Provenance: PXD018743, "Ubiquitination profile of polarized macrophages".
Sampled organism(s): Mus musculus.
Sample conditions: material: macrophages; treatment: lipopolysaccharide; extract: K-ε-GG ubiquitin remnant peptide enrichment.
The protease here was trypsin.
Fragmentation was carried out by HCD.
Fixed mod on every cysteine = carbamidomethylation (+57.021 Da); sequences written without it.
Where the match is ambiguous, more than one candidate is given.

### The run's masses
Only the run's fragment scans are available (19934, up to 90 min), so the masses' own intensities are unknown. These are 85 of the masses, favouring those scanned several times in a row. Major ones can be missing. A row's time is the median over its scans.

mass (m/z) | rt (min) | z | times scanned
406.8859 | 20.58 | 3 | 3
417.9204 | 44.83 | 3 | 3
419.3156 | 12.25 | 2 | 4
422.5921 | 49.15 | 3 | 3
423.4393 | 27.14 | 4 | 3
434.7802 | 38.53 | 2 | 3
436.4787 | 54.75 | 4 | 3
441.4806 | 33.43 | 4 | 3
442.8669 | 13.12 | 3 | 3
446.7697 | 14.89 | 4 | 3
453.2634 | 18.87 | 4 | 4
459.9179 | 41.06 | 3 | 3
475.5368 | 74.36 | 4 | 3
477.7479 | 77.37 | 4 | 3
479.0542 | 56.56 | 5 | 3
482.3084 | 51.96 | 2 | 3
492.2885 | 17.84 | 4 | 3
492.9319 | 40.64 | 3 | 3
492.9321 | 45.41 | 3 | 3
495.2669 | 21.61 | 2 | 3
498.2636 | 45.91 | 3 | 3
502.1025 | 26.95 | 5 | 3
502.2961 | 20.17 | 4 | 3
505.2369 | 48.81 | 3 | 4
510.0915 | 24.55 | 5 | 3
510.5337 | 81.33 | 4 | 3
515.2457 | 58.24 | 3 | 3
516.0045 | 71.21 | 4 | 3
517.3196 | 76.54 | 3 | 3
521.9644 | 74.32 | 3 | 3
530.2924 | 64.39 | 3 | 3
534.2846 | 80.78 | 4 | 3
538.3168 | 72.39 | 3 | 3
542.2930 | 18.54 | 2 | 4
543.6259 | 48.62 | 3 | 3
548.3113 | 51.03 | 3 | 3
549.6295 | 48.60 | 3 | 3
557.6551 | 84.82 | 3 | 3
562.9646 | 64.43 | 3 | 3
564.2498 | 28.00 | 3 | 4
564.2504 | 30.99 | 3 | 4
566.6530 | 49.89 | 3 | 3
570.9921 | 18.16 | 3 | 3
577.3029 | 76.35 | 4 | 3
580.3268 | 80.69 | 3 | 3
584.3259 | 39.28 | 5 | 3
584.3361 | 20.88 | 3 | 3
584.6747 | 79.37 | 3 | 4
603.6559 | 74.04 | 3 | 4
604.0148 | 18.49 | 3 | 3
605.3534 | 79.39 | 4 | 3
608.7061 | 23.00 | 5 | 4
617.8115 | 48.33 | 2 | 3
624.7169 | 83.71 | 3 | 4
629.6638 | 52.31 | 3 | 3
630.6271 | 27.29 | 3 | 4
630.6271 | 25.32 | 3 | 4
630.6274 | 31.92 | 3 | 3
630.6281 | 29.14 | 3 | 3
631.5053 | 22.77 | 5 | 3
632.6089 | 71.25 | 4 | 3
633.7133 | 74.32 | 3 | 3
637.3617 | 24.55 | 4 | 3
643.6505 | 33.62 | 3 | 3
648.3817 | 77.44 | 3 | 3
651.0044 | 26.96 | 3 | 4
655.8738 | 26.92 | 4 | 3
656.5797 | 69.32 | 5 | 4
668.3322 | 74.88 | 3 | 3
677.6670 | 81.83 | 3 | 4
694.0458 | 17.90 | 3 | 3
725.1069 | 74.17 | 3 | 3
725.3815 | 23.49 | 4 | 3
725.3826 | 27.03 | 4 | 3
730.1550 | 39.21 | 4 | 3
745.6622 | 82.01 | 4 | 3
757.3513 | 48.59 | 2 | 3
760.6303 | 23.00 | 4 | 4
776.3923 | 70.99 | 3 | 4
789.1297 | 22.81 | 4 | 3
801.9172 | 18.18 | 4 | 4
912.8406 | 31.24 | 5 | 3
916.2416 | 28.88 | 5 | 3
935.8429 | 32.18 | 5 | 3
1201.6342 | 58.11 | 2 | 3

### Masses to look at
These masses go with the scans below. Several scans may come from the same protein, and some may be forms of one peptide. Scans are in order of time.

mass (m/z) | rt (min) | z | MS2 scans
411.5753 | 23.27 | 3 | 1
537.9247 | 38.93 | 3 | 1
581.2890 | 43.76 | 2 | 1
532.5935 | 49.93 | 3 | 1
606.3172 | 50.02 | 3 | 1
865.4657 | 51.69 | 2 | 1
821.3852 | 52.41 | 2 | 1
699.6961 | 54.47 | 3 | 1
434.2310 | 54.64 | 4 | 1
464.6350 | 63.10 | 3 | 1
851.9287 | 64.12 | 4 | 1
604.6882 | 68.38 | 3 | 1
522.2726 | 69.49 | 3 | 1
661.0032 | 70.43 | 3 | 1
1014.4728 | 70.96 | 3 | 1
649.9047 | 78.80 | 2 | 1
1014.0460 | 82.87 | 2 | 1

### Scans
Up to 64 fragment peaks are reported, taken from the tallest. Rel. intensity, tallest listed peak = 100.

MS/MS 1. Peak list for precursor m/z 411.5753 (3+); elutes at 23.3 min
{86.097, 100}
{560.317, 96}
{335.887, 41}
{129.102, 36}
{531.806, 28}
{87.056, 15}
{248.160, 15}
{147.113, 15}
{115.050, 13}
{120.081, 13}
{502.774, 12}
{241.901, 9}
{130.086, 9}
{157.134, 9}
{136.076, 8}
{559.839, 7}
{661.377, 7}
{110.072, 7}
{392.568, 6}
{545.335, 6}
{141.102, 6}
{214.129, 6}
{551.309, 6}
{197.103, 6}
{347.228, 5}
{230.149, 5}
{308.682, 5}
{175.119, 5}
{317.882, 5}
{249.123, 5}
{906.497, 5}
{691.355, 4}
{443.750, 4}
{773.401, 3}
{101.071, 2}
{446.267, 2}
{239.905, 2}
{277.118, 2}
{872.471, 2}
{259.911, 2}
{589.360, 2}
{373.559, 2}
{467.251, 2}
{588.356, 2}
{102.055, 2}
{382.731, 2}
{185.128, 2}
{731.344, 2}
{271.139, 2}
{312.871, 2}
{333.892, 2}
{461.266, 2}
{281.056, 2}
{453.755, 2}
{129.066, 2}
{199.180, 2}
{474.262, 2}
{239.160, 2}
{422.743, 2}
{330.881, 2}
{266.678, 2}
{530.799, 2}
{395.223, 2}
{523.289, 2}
Candidate: IGRPGYK(gg)VTK 0.99
Fragment ions: 86.097 [imm. L/I]; 129.102 [y(1)-H2O+]; 130.086 [y(1)-NH3+]; 136.076 [imm. Y]; 147.113 [y(1)+]; 214.129 [int(GR)]; 230.149 [y(2)-H2O+]; 248.160 [y(2)+]; 347.228 [y(3)+]; 443.750 [b(7)++]; 453.755 [y(7)++]; 523.289 [y(8)-NH3++]; 531.806 [y(8)++]; 551.309 [y(9)-H2O++]; 560.317 [y(9)++]; 906.497 [y(7)+]

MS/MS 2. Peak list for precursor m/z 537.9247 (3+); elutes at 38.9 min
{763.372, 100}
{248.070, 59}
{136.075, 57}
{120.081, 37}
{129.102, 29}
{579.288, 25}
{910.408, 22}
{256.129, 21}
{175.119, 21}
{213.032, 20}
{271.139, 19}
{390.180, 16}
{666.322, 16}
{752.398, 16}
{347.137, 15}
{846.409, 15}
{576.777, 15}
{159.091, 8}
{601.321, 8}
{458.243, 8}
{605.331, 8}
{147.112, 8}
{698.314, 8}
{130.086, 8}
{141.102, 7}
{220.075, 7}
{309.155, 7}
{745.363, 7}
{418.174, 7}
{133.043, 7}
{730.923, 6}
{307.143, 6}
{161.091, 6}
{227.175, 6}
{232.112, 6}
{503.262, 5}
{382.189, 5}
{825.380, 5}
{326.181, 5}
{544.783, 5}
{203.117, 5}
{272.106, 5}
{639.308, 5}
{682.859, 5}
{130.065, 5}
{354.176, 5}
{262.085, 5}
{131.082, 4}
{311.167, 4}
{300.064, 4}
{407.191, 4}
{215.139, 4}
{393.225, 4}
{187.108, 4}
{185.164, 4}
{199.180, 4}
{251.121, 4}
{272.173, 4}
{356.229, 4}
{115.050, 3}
Candidate: SCVIK(gg)M(ox)PSGEFAR 0.99
Fragment ions: 120.081 [imm. F]; 133.043 [imm. C(cam)]; 175.119 [y(1)+]; 220.075 [a(2)+]; 248.070 [b(2)+]; 347.137 [b(3)+]; 356.229 [int(IK(gg))]; 382.189 [y(7)++]; 390.180 [int(K(gg)M(ox))]; 393.225 [y(3)+]; 503.262 [int(IK(gg)M(ox))]; 576.777 [y(9)++]; 579.288 [y(5)+]; 666.322 [y(6)+]; 682.859 [y(11)++]; 745.363 [y(7)-H2O+]; 763.372 [y(7)+]; 846.409 [y(8)-CH4SO+]; 910.408 [y(8)+]

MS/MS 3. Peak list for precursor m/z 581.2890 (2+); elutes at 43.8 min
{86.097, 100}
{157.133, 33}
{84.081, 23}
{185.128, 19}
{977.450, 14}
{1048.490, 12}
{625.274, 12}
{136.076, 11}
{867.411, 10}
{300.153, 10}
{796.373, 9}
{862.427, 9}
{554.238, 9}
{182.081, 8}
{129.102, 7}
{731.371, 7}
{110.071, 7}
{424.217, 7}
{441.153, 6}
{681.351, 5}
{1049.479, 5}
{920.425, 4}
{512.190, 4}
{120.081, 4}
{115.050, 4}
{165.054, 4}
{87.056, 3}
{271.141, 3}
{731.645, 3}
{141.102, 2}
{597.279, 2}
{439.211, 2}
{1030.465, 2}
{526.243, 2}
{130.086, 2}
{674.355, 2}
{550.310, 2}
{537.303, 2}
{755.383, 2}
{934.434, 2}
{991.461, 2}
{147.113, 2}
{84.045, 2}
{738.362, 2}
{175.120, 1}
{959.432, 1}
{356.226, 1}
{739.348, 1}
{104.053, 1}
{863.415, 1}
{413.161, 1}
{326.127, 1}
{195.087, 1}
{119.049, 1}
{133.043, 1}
Candidate: IADMGHLK(gg)Y 0.99
Fragment ions: 86.097 [imm. L/I]; 104.053 [imm. M]; 110.071 [imm. H]; 136.076 [imm. Y]; 157.133 [a(2)+]; 182.081 [y(1)+]; 185.128 [b(2)+]; 195.087 [int(GH)]; 300.153 [b(3)+]; 326.127 [int(MGH)]; 356.226 [int(LK(gg))]; 424.217 [y(2)+]; 439.211 [int(MGHL)]; 441.153 [int(DMGH)]; 537.303 [y(3)+]; 550.310 [int(GHLK(gg))]; 597.279 [a(6)+]; 625.274 [b(6)+]; 674.355 [y(4)+]; 731.371 [y(5)+]; 738.362 [b(7)+]; 862.427 [y(6)+]; 959.432 [y(7)-H2O+]; 977.450 [y(7)+]; 1030.465 [y(8)-H2O+]; 1048.490 [y(8)+]

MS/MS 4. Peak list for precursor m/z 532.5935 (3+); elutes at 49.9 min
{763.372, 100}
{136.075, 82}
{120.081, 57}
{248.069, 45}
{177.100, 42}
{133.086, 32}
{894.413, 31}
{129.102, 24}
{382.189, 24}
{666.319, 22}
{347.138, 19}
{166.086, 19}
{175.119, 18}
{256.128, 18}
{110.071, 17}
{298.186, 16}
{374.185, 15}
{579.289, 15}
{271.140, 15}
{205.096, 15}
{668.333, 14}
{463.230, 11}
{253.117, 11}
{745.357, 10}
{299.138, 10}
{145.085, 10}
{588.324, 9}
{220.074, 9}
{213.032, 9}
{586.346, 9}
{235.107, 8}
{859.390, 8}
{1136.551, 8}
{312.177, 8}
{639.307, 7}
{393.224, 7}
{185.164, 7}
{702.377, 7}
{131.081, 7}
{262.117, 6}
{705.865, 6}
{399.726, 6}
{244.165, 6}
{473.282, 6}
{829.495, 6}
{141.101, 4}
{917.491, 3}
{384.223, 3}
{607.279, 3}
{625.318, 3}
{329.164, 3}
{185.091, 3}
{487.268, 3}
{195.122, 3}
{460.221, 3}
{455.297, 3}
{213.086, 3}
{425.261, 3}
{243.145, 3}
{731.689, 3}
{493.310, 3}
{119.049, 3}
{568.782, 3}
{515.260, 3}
Compared with scan 2, the neutral mass is about 15.99 Da lighter. The peaks in common include that scan's b(2)+, b(3)+, y(1)+, y(3)+, y(5)+, y(6)+, y(7)+ and y(7)++. Shifted by that mass, divided by the ion's charge: scan 2's y(8)+ to 894.413, y(9)++ to 568.782.
Candidate: SCVIK(gg)MPSGEFAR 0.99
Fragment ions: 120.081 [imm. F]; 175.119 [y(1)+]; 185.091 [int(PS)]; 220.074 [a(2)+]; 248.069 [b(2)+]; 347.138 [b(3)+]; 374.185 [int(K(gg)M)]; 382.189 [y(7)++]; 393.224 [y(3)+]; 455.297 [int(VIK(gg))]; 460.221 [b(4)+]; 487.268 [int(IK(gg)M)]; 568.782 [y(9)++]; 579.289 [y(5)+]; 625.318 [y(10)++]; 666.319 [y(6)+]; 745.357 [y(7)-H2O+]; 763.372 [y(7)+]; 894.413 [y(8)+]; 1136.551 [y(9)+]

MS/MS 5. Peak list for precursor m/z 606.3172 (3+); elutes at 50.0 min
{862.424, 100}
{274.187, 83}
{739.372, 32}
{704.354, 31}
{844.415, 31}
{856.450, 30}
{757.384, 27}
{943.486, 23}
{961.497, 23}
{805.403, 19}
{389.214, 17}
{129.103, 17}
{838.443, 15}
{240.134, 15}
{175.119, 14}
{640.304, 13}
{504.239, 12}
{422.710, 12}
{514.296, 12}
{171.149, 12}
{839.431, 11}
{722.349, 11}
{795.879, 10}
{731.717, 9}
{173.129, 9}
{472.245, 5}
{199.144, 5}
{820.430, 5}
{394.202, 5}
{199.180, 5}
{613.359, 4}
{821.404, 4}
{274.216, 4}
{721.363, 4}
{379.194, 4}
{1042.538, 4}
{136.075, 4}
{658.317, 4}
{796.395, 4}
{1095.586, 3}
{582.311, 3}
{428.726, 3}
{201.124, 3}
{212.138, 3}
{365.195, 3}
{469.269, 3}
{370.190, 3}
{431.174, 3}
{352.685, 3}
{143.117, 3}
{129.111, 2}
Candidate: ENK(gg)TAVVVGTVTDDVR 0.99
Fragment ions: 171.149 [int(VV-CO)]; 173.129 [int(TV-CO)]; 175.119 [y(1)+]; 199.144 [int(VV)]; 201.124 [int(TV)]; 274.187 [y(2)+]; 352.685 [y(6)++]; 370.190 [b(6)-H2O++]; 379.194 [b(6)++]; 389.214 [y(3)+]; 394.202 [y(7)-H2O++]; 422.710 [y(8)-H2O++]; 428.726 [b(7)++]; 431.174 [int(VTDD)]; 472.245 [y(9)-H2O++]; 504.239 [y(4)+]; 514.296 [int(K(gg)TAV)]; 640.304 [b(5)-H2O+]; 658.317 [b(5)+]; 704.354 [y(6)+]; 739.372 [b(6)-H2O+]; 757.384 [b(6)+]; 805.403 [y(7)+]; 838.443 [b(7)-H2O+]; 839.431 [b(7)-NH3+]; 844.415 [y(8)-H2O+]; 856.450 [b(7)+]; 862.424 [y(8)+]; 943.486 [y(9)-H2O+]; 961.497 [y(9)+]; 1042.538 [y(10)-H2O+]; 1095.586 [b(10)-H2O+]

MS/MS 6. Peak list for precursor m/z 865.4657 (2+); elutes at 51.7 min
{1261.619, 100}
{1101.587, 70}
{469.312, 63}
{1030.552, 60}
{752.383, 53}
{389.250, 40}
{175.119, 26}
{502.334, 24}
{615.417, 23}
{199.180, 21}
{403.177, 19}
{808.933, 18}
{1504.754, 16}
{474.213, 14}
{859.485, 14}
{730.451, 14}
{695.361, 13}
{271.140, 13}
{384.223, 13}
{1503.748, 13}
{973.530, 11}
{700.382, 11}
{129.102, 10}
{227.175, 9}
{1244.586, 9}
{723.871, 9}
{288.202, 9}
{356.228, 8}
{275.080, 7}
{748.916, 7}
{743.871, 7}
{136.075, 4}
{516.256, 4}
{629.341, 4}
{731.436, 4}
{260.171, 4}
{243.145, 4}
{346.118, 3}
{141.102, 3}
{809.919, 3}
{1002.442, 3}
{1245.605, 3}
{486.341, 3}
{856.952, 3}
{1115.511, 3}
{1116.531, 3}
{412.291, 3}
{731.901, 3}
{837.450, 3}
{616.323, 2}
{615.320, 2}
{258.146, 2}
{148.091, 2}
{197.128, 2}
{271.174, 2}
Candidate: ILK(gg)CAGNEDIITLR 0.99
Fragment ions: 175.119 [y(1)+]; 199.180 [a(2)+]; 227.175 [b(2)+]; 271.174 [y(2)-NH3+]; 288.202 [y(2)+]; 356.228 [int(LK(gg))]; 389.250 [y(3)+]; 403.177 [int(K(gg)C)]; 469.312 [b(3)+]; 474.213 [int(K(gg)CA)]; 502.334 [y(4)+]; 516.256 [int(LK(gg)C)]; 615.417 [y(5)+]; 629.341 [b(4)+]; 700.382 [b(5)+]; 730.451 [y(6)+]; 743.871 [y(12)-NH3++]; 752.383 [y(12)++]; 808.933 [y(13)++]; 856.952 [p-NH3++]; 859.485 [y(7)+]; 973.530 [y(8)+]; 1030.552 [y(9)+]; 1101.587 [y(10)+]; 1115.511 [b(9)+]; 1244.586 [y(11)-NH3+]; 1261.619 [y(11)+]; 1503.748 [y(12)+]; 1504.754 [y(12)+ isotope]

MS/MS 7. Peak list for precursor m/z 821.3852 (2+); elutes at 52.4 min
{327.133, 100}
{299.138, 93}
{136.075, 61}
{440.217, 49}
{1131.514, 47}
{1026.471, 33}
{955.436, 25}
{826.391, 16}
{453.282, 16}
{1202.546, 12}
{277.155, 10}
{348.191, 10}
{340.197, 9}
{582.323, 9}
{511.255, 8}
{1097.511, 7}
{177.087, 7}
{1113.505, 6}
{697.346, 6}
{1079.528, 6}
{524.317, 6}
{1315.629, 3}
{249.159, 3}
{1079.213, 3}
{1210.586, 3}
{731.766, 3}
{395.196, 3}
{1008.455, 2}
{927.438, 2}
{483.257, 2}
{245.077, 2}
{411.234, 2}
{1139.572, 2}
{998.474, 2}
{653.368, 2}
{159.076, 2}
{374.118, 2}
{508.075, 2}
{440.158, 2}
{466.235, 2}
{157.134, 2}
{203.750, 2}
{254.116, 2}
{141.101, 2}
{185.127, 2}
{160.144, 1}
Candidate: YYLAPK(gg)IEDEEAS 0.90
Fragment ions: 136.075 [imm. Y]; 157.134 [int(LA-CO)]; 159.076 [y(2)-H2O+]; 177.087 [y(2)+]; 185.127 [int(LA)]; 245.077 [int(ED)]; 249.159 [int(YL-CO)]; 277.155 [int(YL)]; 299.138 [a(2)+]; 327.133 [b(2)+]; 340.197 [int(PK(gg))]; 348.191 [int(YLA)]; 374.118 [int(EDE)]; 411.234 [int(APK(gg))]; 440.217 [b(3)+]; 453.282 [int(PK(gg)I)]; 483.257 [a(4)+]; 511.255 [b(4)+]; 524.317 [int(LAPK(gg))]; 582.323 [int(PK(gg)IE)]; 697.346 [int(PK(gg)IED)]; 826.391 [int(PK(gg)IEDE)]; 1113.505 [y(9)-H2O+]; 1131.514 [y(9)+]; 1202.546 [y(10)+]; 1315.629 [y(11)+]

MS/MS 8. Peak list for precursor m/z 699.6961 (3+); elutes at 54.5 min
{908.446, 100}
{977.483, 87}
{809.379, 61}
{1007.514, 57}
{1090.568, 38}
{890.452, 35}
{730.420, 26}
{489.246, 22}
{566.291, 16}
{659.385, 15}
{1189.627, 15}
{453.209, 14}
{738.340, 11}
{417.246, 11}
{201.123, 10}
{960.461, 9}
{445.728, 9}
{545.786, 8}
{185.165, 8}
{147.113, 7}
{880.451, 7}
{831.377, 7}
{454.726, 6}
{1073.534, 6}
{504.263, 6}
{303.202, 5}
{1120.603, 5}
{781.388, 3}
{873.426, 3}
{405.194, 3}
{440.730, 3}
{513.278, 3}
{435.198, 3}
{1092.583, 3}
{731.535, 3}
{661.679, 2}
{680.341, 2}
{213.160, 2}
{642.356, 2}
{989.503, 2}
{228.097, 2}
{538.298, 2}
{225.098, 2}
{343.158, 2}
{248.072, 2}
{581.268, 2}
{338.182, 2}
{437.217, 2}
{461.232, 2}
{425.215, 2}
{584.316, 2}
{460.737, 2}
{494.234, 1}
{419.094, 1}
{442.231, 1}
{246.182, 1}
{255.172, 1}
Candidate: DLSHIGDAVVISCAK(gg)NGVK 0.99
Fragment ions: 147.113 [y(1)+]; 185.165 [int(VI-CO)]; 201.123 [a(2)+]; 213.160 [int(VI)]; 225.098 [int(SH)]; 246.182 [y(2)+]; 248.072 [int(SC)]; 303.202 [y(3)+]; 338.182 [int(LSH)]; 343.158 [int(GDAV)]; 405.194 [b(8)++]; 417.246 [y(4)+]; 425.215 [a(4)+]; 435.198 [b(4)-H2O+]; 437.217 [y(7)-NH3++]; 445.728 [y(7)++]; 453.209 [b(4)+]; 454.726 [b(9)++]; 489.246 [y(8)++]; 504.263 [b(10)++]; 513.278 [int(K(gg)NGV)]; 538.298 [a(5)+]; 545.786 [y(9)++]; 566.291 [b(5)+]; 642.356 [y(5)-NH3+]; 659.385 [y(5)+]; 730.420 [y(6)+]; 738.340 [b(7)+]; 781.388 [a(8)+]; 809.379 [b(8)+]; 873.426 [y(7)-NH3+]; 880.451 [a(9)+]; 890.452 [y(7)+]; 908.446 [b(9)+]; 960.461 [y(8)-NH3+]; 977.483 [y(8)+]; 989.503 [b(10)-H2O+]; 1007.514 [b(10)+]; 1073.534 [y(9)-NH3+]; 1090.568 [y(9)+]; 1120.603 [b(11)+]; 1189.627 [y(10)+]

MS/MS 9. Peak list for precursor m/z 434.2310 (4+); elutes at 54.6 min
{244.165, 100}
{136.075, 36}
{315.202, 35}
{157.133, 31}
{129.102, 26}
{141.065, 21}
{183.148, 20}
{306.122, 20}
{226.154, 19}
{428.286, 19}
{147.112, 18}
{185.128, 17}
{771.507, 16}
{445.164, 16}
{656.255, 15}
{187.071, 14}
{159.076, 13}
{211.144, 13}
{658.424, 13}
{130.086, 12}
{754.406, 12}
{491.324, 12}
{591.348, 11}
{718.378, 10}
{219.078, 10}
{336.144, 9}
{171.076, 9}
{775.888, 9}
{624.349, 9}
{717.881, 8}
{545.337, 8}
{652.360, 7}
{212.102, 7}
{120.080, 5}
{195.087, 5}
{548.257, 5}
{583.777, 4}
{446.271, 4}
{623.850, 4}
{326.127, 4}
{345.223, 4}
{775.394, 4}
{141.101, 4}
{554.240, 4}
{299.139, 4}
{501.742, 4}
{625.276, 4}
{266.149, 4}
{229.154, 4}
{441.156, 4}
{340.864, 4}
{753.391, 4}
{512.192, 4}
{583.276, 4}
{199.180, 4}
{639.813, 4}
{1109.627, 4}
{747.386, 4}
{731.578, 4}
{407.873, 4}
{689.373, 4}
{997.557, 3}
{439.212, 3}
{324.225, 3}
Against scan 3, this peptide measures about 572.33 Da heavier. The peaks in common include that scan's b(2)+ and b(6)+. Moved by the same mass: that scan's y(1)+ to 754.406 (y(6)+ here), y(3)+ to 1109.627 (y(8)+ here).
Candidate: IADMGHLK(gg)YYLAPK 0.99
Fragment ions: 129.102 [y(1)-H2O+]; 130.086 [y(1)-NH3+]; 136.075 [imm. Y]; 147.112 [y(1)+]; 157.133 [a(2)+]; 159.076 [int(AD-CO)]; 185.128 [b(2)+]; 187.071 [int(AD)]; 195.087 [int(GH)]; 226.154 [y(2)-H2O+]; 244.165 [y(2)+]; 315.202 [y(3)+]; 326.127 [int(MGH)]; 428.286 [y(4)+]; 439.212 [int(MGHL)]; 441.156 [int(DMGH)]; 591.348 [y(5)+]; 623.850 [y(9)++]; 625.276 [b(6)+]; 652.360 [y(10)++]; 717.881 [y(11)++]; 718.378 [y(11)++ isotope]; 754.406 [y(6)+]; 775.394 [y(12)++]; 1109.627 [y(8)+]

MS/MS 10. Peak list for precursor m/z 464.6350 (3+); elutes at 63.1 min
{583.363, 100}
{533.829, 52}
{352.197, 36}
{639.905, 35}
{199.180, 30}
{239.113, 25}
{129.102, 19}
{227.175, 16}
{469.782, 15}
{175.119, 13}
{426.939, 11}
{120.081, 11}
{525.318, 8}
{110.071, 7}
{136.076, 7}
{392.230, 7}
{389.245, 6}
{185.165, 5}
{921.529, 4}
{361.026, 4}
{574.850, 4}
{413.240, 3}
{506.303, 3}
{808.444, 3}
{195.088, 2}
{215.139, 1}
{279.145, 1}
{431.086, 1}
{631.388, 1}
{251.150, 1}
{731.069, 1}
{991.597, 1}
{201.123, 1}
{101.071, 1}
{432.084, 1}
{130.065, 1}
Candidate: LLVKLYRFLAR 0.99
Fragment ions: 120.081 [imm. F]; 136.076 [imm. Y]; 175.119 [y(1)+]; 199.180 [a(2)+]; 227.175 [b(2)+]; 389.245 [y(9)+++]; 413.240 [y(6)++]; 426.939 [y(10)+++]; 469.782 [y(7)++]; 506.303 [y(4)+]; 525.318 [y(8)-NH3++]; 533.829 [y(8)++]; 574.850 [y(9)-NH3++]; 583.363 [y(9)++]; 631.388 [y(10)-NH3++]; 639.905 [y(10)++]; 808.444 [y(6)-NH3+]; 921.529 [y(7)-NH3+]

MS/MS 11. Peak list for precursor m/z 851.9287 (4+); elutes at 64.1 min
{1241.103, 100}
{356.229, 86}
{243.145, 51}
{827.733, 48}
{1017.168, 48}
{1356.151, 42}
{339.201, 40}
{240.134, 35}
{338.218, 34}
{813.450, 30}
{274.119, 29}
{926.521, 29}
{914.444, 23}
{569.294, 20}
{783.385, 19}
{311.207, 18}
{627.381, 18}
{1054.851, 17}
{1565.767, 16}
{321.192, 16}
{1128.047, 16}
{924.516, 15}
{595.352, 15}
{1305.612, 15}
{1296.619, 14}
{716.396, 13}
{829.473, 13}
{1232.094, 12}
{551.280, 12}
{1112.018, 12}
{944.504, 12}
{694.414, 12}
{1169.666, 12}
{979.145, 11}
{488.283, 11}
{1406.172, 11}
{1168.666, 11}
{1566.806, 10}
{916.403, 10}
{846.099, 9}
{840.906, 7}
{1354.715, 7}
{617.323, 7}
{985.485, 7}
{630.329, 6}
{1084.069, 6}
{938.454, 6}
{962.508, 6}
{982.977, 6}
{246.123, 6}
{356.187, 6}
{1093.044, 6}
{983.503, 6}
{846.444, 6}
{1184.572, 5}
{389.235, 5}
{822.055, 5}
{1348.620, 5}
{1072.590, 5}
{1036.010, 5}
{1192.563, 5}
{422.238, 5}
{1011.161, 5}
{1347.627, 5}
Candidate: NKLPAAVTEPEANK(gg)FDGTGYDKDLVEALER 0.99
Fragment ions: 240.134 [int(PAA)]; 243.145 [b(2)+]; 338.218 [b(3)-H2O+]; 339.201 [b(3)-NH3+]; 356.229 [b(3)+]; 389.235 [b(8)-H2O++]; 488.283 [y(4)+]; 569.294 [int(PAAVTE)]; 595.352 [b(6)+]; 617.323 [y(5)+]; 694.414 [b(7)+]; 716.396 [y(6)+]; 783.385 [y(14)++]; 827.733 [y(21)+++]; 829.473 [y(7)+]; 840.906 [y(15)++]; 914.444 [y(16)++]; 924.516 [b(9)+]; 944.504 [y(8)+]; 1017.168 [y(27)+++]; 1054.851 [y(28)+++]; 1072.590 [y(9)+]; 1128.047 [y(19)++]; 1192.563 [y(20)++]; 1232.094 [y(21)-H2O++]; 1241.103 [y(21)++]; 1296.619 [y(22)-H2O++]; 1305.612 [y(22)++]; 1347.627 [y(23)-NH3++]; 1356.151 [y(23)++]; 1565.767 [y(14)+]

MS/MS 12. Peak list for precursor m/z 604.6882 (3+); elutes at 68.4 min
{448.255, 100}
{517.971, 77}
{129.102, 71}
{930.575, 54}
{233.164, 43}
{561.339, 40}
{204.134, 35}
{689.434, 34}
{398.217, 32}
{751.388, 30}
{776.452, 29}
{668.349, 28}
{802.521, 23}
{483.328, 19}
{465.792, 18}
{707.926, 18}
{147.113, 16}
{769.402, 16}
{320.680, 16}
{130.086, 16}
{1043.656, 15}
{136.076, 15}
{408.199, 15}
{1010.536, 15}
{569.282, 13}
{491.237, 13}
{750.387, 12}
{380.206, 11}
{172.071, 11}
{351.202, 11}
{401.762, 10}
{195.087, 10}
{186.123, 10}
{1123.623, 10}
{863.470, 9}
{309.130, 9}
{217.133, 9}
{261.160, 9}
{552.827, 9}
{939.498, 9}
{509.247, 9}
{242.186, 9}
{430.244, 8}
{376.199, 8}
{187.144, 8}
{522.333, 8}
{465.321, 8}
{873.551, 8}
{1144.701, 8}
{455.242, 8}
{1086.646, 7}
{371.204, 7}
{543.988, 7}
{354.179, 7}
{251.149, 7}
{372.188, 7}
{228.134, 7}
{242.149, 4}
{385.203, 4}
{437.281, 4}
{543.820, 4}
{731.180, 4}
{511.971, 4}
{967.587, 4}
Candidate: FLHGNVTLGALKLPFGK 0.99
Fragment ions: 129.102 [y(1)-H2O+]; 130.086 [y(1)-NH3+]; 147.113 [y(1)+]; 172.071 [int(GN)]; 186.123 [y(2)-H2O+]; 195.087 [int(HG)]; 204.134 [y(2)+]; 233.164 [a(2)+]; 242.149 [int(LGA)]; 242.186 [int(LK)]; 251.149 [int(LH)]; 261.160 [b(2)+]; 309.130 [int(HGN)]; 351.202 [y(3)+]; 372.188 [int(GNVT)]; 376.199 [b(7)-H2O++]; 380.206 [b(3)-H2O+]; 385.203 [b(7)++]; 398.217 [b(3)+]; 401.762 [y(7)++]; 408.199 [int(HGNV)]; 430.244 [y(4)-H2O+]; 437.281 [y(8)++]; 448.255 [y(4)+]; 455.242 [b(4)+]; 465.792 [y(9)++]; 517.971 [y(15)+++]; 522.333 [y(10)++]; 561.339 [y(5)+]; 569.282 [b(5)+]; 668.349 [b(6)+]; 689.434 [y(6)+]; 707.926 [y(14)++]; 751.388 [b(7)-H2O+]; 769.402 [b(7)+]; 776.452 [y(15)++]; 802.521 [y(7)+]; 873.551 [y(8)+]; 930.575 [y(9)+]; 939.498 [b(9)+]; 1010.536 [b(10)+]; 1043.656 [y(10)+]; 1123.623 [b(11)+]; 1144.701 [y(11)+]

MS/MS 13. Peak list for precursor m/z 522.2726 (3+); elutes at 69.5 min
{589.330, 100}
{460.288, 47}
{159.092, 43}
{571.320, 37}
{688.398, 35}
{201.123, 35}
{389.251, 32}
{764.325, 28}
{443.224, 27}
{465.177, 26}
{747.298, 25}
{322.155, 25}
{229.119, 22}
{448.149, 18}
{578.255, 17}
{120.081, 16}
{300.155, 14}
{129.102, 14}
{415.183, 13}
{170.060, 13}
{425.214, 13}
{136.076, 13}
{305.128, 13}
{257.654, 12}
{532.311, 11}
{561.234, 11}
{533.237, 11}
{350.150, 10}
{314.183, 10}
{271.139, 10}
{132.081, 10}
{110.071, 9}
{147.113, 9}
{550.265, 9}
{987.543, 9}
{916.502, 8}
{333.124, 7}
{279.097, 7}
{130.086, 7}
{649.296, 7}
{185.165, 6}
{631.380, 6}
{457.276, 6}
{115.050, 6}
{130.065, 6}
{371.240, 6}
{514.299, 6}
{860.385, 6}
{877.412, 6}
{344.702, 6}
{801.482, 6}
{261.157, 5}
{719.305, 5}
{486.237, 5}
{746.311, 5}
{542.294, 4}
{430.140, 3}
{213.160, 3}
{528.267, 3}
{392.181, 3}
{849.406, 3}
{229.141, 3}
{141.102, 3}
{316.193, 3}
Candidate: WYDIADLVEAK(gg)K 0.99
Fragment ions: 129.102 [y(1)-H2O+]; 130.086 [y(1)-NH3+]; 136.076 [imm. Y]; 147.113 [y(1)+]; 159.092 [imm. W]; 185.165 [int(LV-CO)]; 201.123 [int(DI-CO)]; 213.160 [int(LV)]; 229.119 [int(DI)]; 279.097 [int(YD)]; 300.155 [int(DIA)]; 314.183 [int(AK(gg))]; 322.155 [a(2)+]; 344.702 [y(5)++]; 350.150 [b(2)+]; 371.240 [y(2)-H2O+]; 389.251 [y(2)+]; 392.181 [int(YDI)]; 415.183 [int(DIAD)]; 425.214 [int(EAK(gg)-H2O)]; 443.224 [int(EAK(gg))]; 460.288 [y(3)+]; 465.177 [b(3)+]; 542.294 [int(VEAK(gg))]; 550.265 [a(4)+]; 571.320 [y(4)-H2O+]; 578.255 [b(4)+]; 589.330 [y(4)+]; 649.296 [b(5)+]; 688.398 [y(5)+]; 746.311 [b(6)-H2O+]; 764.325 [b(6)+]; 801.482 [y(6)+]; 877.412 [b(7)+]; 916.502 [y(7)+]; 987.543 [y(8)+]

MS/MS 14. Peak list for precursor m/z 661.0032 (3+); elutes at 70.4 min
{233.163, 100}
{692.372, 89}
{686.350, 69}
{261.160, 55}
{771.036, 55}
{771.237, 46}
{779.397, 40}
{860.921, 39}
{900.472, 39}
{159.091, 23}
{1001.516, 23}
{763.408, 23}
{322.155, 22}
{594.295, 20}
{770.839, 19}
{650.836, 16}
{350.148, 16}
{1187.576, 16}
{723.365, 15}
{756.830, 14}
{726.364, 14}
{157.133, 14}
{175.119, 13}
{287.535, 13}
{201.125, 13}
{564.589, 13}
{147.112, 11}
Candidate: FLYWAIDATHAPVYASR 0.99
Fragment ions: 159.091 [imm. W]; 175.119 [y(1)+]; 233.163 [a(2)+]; 261.160 [b(2)+]; 322.155 [int(YW-CO)]; 350.148 [int(YW)]; 594.295 [y(11)++]; 650.836 [y(12)++]; 686.350 [y(13)++]; 692.372 [y(6)+]; 763.408 [y(7)+]; 779.397 [y(14)++]; 860.921 [y(15)++]; 900.472 [y(8)+]; 1001.516 [y(9)+]; 1187.576 [y(11)+]

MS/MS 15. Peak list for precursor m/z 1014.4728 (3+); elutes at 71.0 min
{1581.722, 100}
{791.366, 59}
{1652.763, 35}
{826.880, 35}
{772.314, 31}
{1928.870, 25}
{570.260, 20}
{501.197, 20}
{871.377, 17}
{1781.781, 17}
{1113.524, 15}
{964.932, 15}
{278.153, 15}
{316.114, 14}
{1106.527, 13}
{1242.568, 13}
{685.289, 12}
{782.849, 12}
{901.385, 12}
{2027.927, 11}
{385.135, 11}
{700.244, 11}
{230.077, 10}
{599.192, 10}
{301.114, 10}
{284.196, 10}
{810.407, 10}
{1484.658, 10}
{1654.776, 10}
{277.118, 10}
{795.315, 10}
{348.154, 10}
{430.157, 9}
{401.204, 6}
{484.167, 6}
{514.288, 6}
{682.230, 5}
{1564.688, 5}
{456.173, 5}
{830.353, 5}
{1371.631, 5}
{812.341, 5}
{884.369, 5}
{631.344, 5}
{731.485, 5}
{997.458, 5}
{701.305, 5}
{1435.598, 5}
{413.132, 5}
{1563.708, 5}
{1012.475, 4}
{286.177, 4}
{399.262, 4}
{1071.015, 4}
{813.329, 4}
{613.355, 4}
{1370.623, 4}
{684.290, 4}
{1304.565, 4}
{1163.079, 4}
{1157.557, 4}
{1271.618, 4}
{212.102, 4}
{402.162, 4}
Candidate: AEDNADTLALVFEAPNQEK(gg)VSDYEMK 0.99
Fragment ions: 212.102 [int(PN)]; 230.077 [int(DN)]; 277.118 [y(4)-NH3++]; 278.153 [y(2)+]; 284.196 [int(ALV)]; 286.177 [int(TLA)]; 301.114 [int(DNA)]; 316.114 [b(3)+]; 348.154 [int(FEA)]; 399.262 [int(TLAL)]; 401.204 [int(ADTL)]; 402.162 [a(4)+]; 413.132 [b(4)-NH3+]; 430.157 [b(4)+]; 484.167 [b(5)-NH3+]; 501.197 [b(5)+]; 570.260 [y(4)+]; 599.192 [b(6)-NH3+]; 685.289 [y(5)+]; 700.244 [b(7)-NH3+]; 772.314 [y(6)+]; 782.849 [y(12)-NH3++]; 791.366 [y(12)++]; 810.407 [int(PNQEK(gg)V)]; 812.341 [b(8)-H2O+]; 813.329 [b(8)-NH3+]; 826.880 [y(13)++]; 830.353 [b(8)+]; 871.377 [y(7)+]; 884.369 [b(9)-NH3+]; 901.385 [b(9)+]; 964.932 [y(15)++]; 997.458 [b(10)-NH3+]; 1071.015 [y(17)++]; 1106.527 [y(18)++]; 1113.524 [b(11)+]; 1163.079 [y(19)++]; 1242.568 [y(9)+]; 1370.623 [y(10)+]; 1371.631 [b(13)-H2O+]; 1484.658 [y(11)+]; 1563.708 [y(12)-H2O+]; 1564.688 [y(12)-NH3+]; 1581.722 [y(12)+]; 1652.763 [y(13)+]; 1654.776 [b(16)-NH3+]; 1781.781 [y(14)+]; 1928.870 [b(18)+]; 2027.927 [y(16)+]

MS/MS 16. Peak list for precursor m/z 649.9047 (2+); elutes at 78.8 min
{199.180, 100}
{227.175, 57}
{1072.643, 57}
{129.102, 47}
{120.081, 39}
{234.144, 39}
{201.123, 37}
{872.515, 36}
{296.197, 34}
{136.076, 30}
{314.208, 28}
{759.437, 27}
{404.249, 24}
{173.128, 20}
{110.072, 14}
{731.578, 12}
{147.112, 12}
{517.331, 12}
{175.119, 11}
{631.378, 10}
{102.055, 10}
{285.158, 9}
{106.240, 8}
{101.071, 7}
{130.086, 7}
Candidate: ILSLLQNLGISK 0.99
Fragment ions: 101.071 [imm. Q]; 129.102 [y(1)-H2O+]; 130.086 [y(1)-NH3+]; 147.112 [y(1)+]; 173.128 [int(LS-CO)]; 199.180 [a(2)+]; 201.123 [int(LS)]; 227.175 [b(2)+]; 234.144 [y(2)+]; 285.158 [int(NLG)]; 296.197 [b(3)-H2O+]; 314.208 [b(3)+]; 404.249 [y(4)+]; 517.331 [y(5)+]; 631.378 [y(6)+]; 759.437 [y(7)+]; 872.515 [y(8)+]; 1072.643 [y(10)+]

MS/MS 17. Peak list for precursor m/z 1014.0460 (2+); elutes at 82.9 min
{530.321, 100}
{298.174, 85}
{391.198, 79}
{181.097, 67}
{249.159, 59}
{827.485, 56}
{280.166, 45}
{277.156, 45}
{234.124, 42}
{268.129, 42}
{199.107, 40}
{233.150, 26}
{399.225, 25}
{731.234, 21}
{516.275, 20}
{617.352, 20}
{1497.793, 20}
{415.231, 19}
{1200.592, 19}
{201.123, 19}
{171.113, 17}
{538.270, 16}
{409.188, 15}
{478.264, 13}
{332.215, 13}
Candidate: YLNFFTK(gg)ATPLSPTVTL 0.99
Fragment ions: 171.113 [int(TP-CO)]; 181.097 [int(TP-H2O)]; 199.107 [int(TP)]; 201.123 [int(LS)]; 233.150 [y(2)+]; 249.159 [a(2)+]; 277.156 [b(2)+]; 280.166 [int(PLS-H2O)]; 298.174 [int(PLS)]; 332.215 [y(3)+]; 391.198 [b(3)+]; 399.225 [int(TPLS)]; 409.188 [int(NFF)]; 415.231 [int(TK(gg)A)]; 516.275 [int(TK(gg)AT)]; 530.321 [y(5)+]; 538.270 [b(4)+]; 617.352 [y(6)+]; 827.485 [y(8)+]; 1200.592 [b(9)+]; 1497.793 [b(12)+]

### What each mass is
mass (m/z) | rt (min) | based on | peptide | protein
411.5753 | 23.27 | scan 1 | IGRPGYK(gg)VTK | Sf3a2
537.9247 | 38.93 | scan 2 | SCVIK(gg)M(ox)PSGEFAR | Pcna
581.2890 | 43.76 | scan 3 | IADMGHLK(gg)Y | Pcna
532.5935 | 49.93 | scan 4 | SCVIK(gg)MPSGEFAR | Pcna
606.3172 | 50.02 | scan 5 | ENK(gg)TAVVVGTVTDDVR | Rpl18
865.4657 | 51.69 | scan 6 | ILK(gg)CAGNEDIITLR | Pcna
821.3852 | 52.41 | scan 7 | YYLAPK(gg)IEDEEAS | Pcna
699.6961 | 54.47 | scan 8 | DLSHIGDAVVISCAK(gg)NGVK | Pcna
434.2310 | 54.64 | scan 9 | IADMGHLK(gg)YYLAPK | Pcna
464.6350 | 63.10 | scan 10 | LLVKLYRFLAR | Rpl18
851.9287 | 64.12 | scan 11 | NKLPAAVTEPEANK(gg)FDGTGYDKDLVEALER | Katna1
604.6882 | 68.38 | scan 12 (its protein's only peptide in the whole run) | FLHGNVTLGALKLPFGK | Ubl3 (rests on one peptide)
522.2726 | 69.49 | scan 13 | WYDIADLVEAK(gg)K | Katna1
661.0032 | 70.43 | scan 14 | FLYWAIDATHAPVYASR | Galns
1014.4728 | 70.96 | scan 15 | AEDNADTLALVFEAPNQEK(gg)VSDYEMK | Pcna
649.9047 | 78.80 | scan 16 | ILSLLQNLGISK | Galns
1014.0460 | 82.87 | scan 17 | YLNFFTK(gg)ATPLSPTVTL | Pcna

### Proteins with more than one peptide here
- Scans 2, 3, 4, 6, 7, 8, 9, 15 and 17: 8 peptides of Proliferating cell nuclear antigen (Pcna, P17918). These scans cover residues 78-117, 134-146, 150-168, 211-227 and 241-261 of its 261 residues.
- Scans 5 and 10: 2 peptides of Large ribosomal subunit protein eL18 (Rpl18, P35980). These scans cover residues 27-37 and 76-91 of its 188 residues.
- Scans 11 and 13: 2 peptides of Katanin p60 ATPase-containing subunit A1 (Katna1, Q9WV86). These scans cover residues 168-197 and 208-219 of its 491 residues.
- Scans 14 and 16: 2 peptides of N-acetylgalactosamine-6-sulfatase (Galns, Q571E4). These scans cover residues 225-241 and 266-277 of its 520 residues.